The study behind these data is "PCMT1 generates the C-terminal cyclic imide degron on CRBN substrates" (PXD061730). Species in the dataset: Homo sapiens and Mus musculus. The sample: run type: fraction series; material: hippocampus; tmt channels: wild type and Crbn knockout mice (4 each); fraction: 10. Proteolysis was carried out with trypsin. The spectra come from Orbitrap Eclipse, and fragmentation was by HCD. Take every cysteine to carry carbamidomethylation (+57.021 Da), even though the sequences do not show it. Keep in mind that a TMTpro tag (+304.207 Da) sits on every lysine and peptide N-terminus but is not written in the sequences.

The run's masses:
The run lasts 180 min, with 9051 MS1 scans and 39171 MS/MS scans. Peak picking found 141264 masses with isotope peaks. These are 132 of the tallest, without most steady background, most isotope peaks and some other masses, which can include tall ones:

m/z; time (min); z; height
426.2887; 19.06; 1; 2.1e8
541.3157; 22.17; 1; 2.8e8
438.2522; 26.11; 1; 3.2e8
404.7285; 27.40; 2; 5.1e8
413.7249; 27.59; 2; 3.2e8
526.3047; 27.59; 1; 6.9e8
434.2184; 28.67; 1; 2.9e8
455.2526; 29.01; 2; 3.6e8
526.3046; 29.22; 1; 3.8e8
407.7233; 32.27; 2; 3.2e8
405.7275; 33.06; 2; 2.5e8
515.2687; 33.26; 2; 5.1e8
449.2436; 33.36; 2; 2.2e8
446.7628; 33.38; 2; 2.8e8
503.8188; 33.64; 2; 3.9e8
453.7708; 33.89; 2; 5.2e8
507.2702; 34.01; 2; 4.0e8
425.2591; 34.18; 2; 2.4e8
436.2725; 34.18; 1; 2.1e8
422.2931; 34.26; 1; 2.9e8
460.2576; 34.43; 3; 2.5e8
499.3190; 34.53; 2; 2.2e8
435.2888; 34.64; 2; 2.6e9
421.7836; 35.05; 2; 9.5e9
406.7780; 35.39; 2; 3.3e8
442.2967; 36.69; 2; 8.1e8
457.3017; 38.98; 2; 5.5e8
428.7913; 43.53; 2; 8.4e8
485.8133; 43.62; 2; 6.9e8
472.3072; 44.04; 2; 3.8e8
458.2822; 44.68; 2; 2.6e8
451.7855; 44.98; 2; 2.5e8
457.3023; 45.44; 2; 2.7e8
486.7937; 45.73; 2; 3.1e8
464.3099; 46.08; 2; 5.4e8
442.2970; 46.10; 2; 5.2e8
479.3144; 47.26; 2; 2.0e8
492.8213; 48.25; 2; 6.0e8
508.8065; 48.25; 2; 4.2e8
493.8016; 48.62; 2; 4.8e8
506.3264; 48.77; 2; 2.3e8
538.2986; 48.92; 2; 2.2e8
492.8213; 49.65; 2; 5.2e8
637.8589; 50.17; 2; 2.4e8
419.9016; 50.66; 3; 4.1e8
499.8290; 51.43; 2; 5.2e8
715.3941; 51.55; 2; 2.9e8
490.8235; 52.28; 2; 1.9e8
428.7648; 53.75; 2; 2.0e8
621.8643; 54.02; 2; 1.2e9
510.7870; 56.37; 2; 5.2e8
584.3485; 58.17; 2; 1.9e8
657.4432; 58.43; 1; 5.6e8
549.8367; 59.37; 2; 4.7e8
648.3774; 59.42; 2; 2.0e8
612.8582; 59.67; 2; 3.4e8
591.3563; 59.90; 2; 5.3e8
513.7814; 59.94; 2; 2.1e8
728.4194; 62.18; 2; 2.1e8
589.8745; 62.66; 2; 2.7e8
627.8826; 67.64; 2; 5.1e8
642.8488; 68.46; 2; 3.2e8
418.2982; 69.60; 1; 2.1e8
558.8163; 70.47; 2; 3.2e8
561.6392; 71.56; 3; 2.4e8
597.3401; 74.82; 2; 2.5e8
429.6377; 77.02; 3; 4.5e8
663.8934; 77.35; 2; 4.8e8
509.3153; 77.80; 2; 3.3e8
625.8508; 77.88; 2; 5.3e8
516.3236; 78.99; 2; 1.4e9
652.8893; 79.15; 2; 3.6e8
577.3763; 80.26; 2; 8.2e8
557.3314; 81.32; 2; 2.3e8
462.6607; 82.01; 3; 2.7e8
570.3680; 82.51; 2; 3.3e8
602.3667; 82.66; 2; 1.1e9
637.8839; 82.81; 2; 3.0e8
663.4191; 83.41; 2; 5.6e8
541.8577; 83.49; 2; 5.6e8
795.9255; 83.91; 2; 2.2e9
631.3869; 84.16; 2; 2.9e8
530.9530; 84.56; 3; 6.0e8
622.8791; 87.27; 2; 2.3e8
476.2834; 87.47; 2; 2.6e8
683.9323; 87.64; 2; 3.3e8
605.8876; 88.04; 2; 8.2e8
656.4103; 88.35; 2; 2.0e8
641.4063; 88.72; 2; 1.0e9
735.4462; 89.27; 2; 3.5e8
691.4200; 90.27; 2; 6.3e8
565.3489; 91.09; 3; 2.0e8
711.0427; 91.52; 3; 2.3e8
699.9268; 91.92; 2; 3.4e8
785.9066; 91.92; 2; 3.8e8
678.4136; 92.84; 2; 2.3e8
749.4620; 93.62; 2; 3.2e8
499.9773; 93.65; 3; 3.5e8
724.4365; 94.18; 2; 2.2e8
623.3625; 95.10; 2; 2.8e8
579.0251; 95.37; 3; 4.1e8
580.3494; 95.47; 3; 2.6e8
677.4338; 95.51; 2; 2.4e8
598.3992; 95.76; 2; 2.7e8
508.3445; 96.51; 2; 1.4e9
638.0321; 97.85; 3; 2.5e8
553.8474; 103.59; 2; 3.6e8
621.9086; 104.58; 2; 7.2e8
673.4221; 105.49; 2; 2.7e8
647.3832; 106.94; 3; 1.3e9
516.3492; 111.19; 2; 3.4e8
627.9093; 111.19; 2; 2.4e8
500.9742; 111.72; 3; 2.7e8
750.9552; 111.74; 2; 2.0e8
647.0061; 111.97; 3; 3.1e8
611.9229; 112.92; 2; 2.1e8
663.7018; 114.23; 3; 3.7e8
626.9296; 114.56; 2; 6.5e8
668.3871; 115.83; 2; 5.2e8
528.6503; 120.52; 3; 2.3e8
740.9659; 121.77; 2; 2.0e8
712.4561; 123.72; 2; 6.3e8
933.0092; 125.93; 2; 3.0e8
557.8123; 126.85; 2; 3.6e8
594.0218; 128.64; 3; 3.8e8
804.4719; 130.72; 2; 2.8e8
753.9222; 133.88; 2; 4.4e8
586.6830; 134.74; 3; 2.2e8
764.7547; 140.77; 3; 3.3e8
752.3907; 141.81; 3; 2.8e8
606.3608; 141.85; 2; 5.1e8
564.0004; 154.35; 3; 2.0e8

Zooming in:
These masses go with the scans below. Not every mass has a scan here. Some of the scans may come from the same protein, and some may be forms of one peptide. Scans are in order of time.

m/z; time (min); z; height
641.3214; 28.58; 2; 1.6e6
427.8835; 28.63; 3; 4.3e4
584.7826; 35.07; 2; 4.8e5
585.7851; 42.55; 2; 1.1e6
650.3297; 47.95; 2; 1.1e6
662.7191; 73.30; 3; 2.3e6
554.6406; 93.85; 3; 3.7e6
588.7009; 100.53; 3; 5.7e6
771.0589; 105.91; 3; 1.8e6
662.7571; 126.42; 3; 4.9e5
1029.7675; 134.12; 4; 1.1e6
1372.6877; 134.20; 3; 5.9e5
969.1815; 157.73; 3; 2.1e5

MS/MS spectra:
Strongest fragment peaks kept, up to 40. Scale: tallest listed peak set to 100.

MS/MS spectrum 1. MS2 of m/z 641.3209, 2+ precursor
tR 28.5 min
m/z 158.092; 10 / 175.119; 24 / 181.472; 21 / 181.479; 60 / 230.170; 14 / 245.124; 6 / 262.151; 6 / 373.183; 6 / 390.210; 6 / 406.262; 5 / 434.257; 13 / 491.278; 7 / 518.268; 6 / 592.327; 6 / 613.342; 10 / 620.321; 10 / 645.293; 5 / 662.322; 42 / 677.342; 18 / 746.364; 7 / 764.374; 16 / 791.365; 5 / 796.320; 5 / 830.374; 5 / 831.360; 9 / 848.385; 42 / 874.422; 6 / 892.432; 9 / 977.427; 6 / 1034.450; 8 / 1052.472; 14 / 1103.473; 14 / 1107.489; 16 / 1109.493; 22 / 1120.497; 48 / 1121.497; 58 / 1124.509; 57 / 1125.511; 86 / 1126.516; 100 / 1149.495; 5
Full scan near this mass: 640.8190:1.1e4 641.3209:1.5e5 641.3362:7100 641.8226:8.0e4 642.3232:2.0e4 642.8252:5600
Shortlist:
- EGEGSQQSR (prob. 99%)
Protein: Neurabin-1 (Ppp1r9a, H3BJD6)
Fragment assignments:
158.092: y1-NH3
175.119: y1
245.124: y2-NH3
262.151: y2
373.183: y3-NH3
390.210: y3
406.262: a1
434.257: b1
491.278: b2
518.268: y4
592.327: a3
620.321: b3
645.293: y6-NH3
662.322: y6
677.342: b4
746.364: b5-H2O
764.374: b5
791.365: y7
830.374: y8-H2O
831.360: y8-NH3
848.385: y8
874.422: b6-H2O
892.432: b6

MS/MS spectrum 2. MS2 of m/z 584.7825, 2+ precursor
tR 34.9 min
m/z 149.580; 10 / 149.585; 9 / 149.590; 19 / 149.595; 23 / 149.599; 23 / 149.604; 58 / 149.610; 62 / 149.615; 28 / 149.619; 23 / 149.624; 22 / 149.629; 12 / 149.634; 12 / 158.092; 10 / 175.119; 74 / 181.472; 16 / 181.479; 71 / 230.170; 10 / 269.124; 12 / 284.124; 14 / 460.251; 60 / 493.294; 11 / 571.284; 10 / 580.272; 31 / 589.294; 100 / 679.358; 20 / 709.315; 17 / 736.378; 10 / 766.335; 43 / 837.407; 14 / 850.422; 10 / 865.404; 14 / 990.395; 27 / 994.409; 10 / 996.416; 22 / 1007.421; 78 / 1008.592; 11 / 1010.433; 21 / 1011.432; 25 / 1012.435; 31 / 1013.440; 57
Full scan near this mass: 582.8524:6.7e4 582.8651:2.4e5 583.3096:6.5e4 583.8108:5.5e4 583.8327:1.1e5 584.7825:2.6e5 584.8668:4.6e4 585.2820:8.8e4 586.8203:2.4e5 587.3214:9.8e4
Shortlist:
- CDEGVER (prob. 99%)
Protein: Rho GTPase-activating protein 35 (Arhgap35, Q91YM2)
Fragment assignments:
158.092: y1-NH3
175.119: y1
460.251: y4
571.284: y5-H2O
580.272: b2
589.294: y5
709.315: b3
766.335: b4
837.407: a5
865.404: b5

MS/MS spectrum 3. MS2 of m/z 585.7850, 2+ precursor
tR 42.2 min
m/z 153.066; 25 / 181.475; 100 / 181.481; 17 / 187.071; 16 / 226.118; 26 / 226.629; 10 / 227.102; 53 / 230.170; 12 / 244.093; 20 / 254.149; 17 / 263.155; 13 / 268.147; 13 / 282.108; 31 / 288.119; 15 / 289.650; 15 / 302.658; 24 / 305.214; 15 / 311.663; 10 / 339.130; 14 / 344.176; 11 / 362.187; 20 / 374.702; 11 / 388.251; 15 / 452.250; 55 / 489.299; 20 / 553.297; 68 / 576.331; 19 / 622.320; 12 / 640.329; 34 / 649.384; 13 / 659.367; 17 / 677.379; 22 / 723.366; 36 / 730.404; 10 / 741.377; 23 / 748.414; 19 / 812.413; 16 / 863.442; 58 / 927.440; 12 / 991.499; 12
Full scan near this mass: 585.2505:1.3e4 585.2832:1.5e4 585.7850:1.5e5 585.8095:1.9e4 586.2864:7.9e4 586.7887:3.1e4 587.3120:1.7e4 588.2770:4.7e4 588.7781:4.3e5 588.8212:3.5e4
Shortlist:
- M[+15.9949]TSTADQP (prob. 99%)
Protein: Neurabin-1 (Ppp1r9a, H3BJD6)
Fragment assignments:
226.118: y2-H2O
227.102: y2-NH3
288.119: TAD internal
305.214: whole tag
452.250: b1
489.299: b2-CH4SO
553.297: b2
576.331: b3-CH4SO
622.320: b3-H2O
640.329: b3
677.379: b4-CH4SO
723.366: b4-H2O
741.377: b4
748.414: b5-CH4SO
812.413: b5
863.442: b6-CH4SO
927.440: b6
991.499: b7-CH4SO

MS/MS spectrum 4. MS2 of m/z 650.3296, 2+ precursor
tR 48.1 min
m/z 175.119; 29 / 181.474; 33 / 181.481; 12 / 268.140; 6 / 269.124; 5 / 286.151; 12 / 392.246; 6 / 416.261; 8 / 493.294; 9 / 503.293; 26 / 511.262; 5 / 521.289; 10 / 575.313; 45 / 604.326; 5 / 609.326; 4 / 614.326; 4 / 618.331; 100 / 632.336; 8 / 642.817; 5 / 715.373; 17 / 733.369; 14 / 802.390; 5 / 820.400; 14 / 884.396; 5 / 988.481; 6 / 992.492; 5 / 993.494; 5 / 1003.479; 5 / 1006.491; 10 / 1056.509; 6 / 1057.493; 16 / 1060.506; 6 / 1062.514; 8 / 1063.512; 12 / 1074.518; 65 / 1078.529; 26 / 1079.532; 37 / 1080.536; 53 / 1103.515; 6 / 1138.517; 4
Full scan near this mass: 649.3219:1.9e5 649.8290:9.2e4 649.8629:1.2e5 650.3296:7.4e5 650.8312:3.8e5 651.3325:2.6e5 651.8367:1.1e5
Shortlist:
- SEM[+15.9949]ESLQR (prob. 99%)
Protein: Rho GTPase-activating protein 35 (Arhgap35, Q91YM2)
Fragment assignments:
175.119: y1
286.151: y2-NH3
392.246: b1
416.261: y3
493.294: a2
503.293: y4
521.289: b2
604.326: b3-CH4SO
614.326: y5-H2O
618.331: parent-CH4SO^2
632.336: y5
715.373: y6-CH4SO
733.369: b4-CH4SO
820.400: b5-CH4SO
884.396: b5

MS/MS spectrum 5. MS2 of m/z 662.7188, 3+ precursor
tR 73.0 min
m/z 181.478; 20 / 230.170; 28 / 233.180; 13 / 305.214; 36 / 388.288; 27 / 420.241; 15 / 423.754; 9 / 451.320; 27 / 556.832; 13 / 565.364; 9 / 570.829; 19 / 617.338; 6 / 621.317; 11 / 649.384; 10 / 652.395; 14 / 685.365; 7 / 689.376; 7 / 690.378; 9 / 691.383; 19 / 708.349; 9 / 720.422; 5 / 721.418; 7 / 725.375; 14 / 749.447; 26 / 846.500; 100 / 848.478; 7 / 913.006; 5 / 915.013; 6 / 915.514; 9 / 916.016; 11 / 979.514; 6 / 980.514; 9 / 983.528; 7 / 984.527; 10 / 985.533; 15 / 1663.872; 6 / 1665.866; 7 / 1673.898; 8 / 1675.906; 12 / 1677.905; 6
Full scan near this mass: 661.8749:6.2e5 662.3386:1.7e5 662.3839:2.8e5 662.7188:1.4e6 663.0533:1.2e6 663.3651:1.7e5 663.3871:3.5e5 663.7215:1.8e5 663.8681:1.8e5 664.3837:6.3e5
Shortlist:
- DSNSKPPSNK (prob. 99%)
Protein: Neurabin-1 (Ppp1r9a, H3BJD6)
Fragment assignments:
305.214: whole tag
420.241: b1
423.754: y5^2
451.320: y1
565.364: y2
570.829: b5^2
621.317: b3
652.395: y3
708.349: b4
721.418: SNSK internal
749.447: y4
846.500: y5

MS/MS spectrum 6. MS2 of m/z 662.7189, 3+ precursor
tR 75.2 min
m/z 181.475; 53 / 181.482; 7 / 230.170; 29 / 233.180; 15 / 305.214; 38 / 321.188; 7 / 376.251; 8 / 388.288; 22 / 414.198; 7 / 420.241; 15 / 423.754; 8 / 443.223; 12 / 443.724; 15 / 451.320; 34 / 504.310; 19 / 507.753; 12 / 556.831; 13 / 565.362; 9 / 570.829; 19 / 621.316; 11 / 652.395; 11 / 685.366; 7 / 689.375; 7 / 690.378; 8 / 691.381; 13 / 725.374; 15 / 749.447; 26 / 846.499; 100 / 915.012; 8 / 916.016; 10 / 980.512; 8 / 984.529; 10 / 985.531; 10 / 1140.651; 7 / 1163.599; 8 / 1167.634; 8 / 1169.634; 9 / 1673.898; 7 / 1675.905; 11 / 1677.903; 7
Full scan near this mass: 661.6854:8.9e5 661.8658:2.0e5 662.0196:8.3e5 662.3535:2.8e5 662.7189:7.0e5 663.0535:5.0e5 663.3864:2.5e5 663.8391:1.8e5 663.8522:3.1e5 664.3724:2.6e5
Same precursor as scan 5, but 2 min later. The peaks in common include that scan's b3, b5^2, y1, y2, y3, y4, y5 and y5^2.
Shortlist:
- DSNSKPPSNK (prob. 99%)
Protein: Neurabin-1 (Ppp1r9a, H3BJD6)
Fragment assignments:
305.214: whole tag
420.241: b1
423.754: y5^2
451.320: y1
565.362: y2
570.829: b5^2
621.316: b3
652.395: y3
749.447: y4
846.499: y5
1140.651: b5

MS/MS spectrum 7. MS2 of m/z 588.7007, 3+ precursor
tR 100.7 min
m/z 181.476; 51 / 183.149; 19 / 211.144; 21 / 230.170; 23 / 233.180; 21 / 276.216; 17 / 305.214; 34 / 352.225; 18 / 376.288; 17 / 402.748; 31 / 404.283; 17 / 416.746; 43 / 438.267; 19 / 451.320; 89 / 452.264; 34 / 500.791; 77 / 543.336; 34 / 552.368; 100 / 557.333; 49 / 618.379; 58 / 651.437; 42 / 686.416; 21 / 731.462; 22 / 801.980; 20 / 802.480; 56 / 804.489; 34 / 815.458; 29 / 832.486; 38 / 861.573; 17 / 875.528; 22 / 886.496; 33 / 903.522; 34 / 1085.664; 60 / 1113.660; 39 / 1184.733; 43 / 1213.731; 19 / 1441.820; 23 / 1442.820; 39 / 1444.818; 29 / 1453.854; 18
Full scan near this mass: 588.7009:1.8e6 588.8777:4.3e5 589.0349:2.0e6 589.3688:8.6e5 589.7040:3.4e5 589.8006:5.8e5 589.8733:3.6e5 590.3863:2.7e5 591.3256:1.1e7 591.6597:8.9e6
Shortlist:
- RLEEAPLVTK (prob. 99%)
Protein: Tether containing UBX domain for GLUT4 (Aspscr1, Q8VBT9)
Fragment assignments:
183.149: PL-CO internal
211.144: PL internal
305.214: whole tag
352.225: b3^2
416.746: b4^2
451.320: y1
452.264: b5^2
500.791: b6^2
552.368: y2
557.333: b7^2
651.437: y3
686.416: b3-NH3
804.489: a4
815.458: b4-NH3
832.486: b4
861.573: y5
875.528: a5
886.496: b5-NH3
903.522: b5
1085.664: a7
1113.660: b7

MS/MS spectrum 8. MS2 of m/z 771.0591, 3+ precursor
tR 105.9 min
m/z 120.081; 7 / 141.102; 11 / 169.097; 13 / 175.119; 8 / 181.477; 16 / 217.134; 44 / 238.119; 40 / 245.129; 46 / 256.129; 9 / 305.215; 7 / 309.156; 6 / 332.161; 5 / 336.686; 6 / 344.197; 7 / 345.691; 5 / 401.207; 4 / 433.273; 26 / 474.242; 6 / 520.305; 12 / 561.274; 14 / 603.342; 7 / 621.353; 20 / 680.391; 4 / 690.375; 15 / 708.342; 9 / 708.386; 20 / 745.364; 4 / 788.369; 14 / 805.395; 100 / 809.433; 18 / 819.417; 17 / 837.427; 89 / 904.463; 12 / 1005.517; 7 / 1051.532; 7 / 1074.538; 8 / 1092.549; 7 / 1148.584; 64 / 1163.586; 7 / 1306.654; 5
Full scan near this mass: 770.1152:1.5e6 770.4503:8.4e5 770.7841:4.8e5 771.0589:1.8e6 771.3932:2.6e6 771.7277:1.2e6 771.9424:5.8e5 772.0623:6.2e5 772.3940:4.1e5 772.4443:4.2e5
Shortlist:
- QSTSEPASAPFVPFSGGGQR (prob. 99%)
Protein: Tether containing UBX domain for GLUT4 (Aspscr1, Q8VBT9)
Fragment assignments:
120.081: immonium F
141.102: PA-CO internal
169.097: PA internal
175.119: y1
217.134: PF-CO internal
238.119: PAS-H2O internal
245.129: PF internal
256.129: PAS internal
305.215: whole tag
332.161: PFS internal
344.197: PFV internal
433.273: b1
474.242: y5
520.305: b2
561.274: y6
603.342: b3-H2O
621.353: b3
680.391: a4
690.375: b4-H2O
708.342: y7
708.386: b4
788.369: y8-NH3
805.395: y8
809.433: a5
819.417: b5-H2O
837.427: b5
904.463: y9
1005.517: b7
1051.532: y10
1074.538: b8-H2O
1092.549: b8
1148.584: y11
1163.586: b9
1306.654: y13

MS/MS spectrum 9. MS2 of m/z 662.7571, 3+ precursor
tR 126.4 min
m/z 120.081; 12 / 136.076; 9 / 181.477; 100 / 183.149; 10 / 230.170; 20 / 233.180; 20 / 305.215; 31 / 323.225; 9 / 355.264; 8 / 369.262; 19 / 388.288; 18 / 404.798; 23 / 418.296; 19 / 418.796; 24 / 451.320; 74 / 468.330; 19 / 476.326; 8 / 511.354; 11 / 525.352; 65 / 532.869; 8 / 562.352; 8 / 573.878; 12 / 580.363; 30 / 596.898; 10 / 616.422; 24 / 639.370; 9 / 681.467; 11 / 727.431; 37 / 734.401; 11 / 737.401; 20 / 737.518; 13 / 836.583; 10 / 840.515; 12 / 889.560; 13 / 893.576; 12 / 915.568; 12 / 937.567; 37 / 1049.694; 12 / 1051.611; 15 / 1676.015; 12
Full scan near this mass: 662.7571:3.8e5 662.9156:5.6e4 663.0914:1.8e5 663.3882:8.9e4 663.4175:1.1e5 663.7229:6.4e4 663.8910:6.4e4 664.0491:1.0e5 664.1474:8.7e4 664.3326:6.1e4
Shortlist:
- KVVNPLFEK (prob. 99%)
Protein: Large ribosomal subunit protein eL8 (Rpl7a, P12970)
Fragment assignments:
120.081: immonium F
305.215: whole tag
369.262: b1^2
418.796: b2^2
451.320: y1
468.330: b3^2
525.352: b4^2
562.352: y2-H2O
573.878: b5^2
580.363: y2
727.431: y3
737.518: b1
836.583: b2
840.515: y4
937.567: y5
1049.694: b4
1051.611: y6

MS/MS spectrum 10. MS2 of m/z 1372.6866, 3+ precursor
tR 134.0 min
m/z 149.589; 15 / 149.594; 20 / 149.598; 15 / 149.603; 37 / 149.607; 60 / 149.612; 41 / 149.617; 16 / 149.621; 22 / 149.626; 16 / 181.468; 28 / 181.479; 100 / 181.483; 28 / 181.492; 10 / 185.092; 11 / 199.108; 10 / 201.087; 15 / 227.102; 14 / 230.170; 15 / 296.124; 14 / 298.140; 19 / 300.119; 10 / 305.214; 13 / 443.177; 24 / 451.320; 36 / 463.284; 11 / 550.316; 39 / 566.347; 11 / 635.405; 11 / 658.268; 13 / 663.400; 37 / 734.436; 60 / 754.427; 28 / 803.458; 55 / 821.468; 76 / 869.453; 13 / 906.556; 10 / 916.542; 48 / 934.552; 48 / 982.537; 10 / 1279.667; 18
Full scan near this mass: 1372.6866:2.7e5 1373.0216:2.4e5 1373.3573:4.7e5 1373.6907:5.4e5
Shortlist:
- GTSLASLPSEESQLSTEAEDVTTAQPEALDSTDK (prob. 90%)
Protein: Neurabin-1 (Ppp1r9a, H3BJD6)
Fragment assignments:
185.092: PS internal
199.108: PE-CO internal
201.087: EA internal
227.102: PE internal
298.140: PEA internal
305.214: whole tag
443.177: PSEE internal
451.320: y1
463.284: b2
550.316: b3
566.347: y2
635.405: a4
658.268: PSEESQ internal
663.400: b4
734.436: b5
754.427: y4
803.458: b6-H2O
821.468: b6
869.453: y5
906.556: a7
916.542: b7-H2O
934.552: b7
982.537: y6
1279.667: y9

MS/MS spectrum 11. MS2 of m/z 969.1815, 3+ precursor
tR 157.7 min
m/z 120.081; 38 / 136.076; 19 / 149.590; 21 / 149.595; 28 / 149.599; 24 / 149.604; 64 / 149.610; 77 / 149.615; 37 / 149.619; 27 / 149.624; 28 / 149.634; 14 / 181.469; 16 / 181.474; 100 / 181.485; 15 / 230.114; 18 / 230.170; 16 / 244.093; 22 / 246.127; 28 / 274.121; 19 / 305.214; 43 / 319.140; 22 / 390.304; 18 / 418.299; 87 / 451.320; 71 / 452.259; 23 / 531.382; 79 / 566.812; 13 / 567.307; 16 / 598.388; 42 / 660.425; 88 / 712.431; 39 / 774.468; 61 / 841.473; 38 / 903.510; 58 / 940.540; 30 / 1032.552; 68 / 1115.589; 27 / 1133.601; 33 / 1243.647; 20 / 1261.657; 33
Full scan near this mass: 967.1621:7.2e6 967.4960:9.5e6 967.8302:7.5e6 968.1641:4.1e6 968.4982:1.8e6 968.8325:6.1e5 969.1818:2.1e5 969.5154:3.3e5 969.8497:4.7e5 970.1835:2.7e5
Shortlist:
- LLENEETQINGFCIVENFK (prob. 99%)
Protein: Retinaldehyde-binding protein 1 (Rlbp1, Q9Z275)
Fragment assignments:
120.081: immonium F
230.114: TQ internal
244.093: EN internal
246.127: CI-CO internal
274.121: CI internal
305.214: whole tag
319.140: NGF internal
390.304: a1
418.299: b1
451.320: y1
531.382: b2
598.388: y2
660.425: b3
712.431: y3
774.468: b4
841.473: y4
903.510: b5
940.540: y5
1032.552: b6
1115.589: b7-H2O
1133.601: b7
1243.647: b8-H2O
1261.657: b8

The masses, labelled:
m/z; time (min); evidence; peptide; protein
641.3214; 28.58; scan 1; EGEGSQQSR; Ppp1r9a
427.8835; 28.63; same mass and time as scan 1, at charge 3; EGEGSQQSR; Ppp1r9a
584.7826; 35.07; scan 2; CDEGVER; Arhgap35
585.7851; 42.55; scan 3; M[+15.9949]TSTADQP; Ppp1r9a
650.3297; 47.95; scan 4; SEM[+15.9949]ESLQR; Arhgap35
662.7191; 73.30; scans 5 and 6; DSNSKPPSNK; Ppp1r9a
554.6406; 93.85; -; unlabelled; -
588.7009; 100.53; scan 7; RLEEAPLVTK; Aspscr1
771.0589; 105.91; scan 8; QSTSEPASAPFVPFSGGGQR; Aspscr1
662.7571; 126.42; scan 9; KVVNPLFEK; Rpl7a
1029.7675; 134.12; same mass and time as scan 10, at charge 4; GTSLASLPSEESQLSTEAEDVTTAQPEALDSTDK; Ppp1r9a
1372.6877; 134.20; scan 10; GTSLASLPSEESQLSTEAEDVTTAQPEALDSTDK; Ppp1r9a
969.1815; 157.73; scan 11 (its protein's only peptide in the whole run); LLENEETQINGFCIVENFK; Rlbp1 (rests on one peptide)

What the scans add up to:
- Scans 1, 3, 5, 6 and 10: 4 peptides of Neurabin-1 (Ppp1r9a, H3BJD6). These scans cover residues 47-55, 254-263, 286-319 and 1285-1292 of its 1292 residues.
- Scans 2 and 4: 2 peptides of Rho GTPase-activating protein 35 (Arhgap35, Q91YM2). These scans cover residues 202-208 and 1290-1297 of its 1499 residues.
- Scans 7 and 8: 2 peptides of Tether containing UBX domain for GLUT4 (Aspscr1, Q8VBT9). These scans cover residues 247-266 and 361-370 of its 550 residues.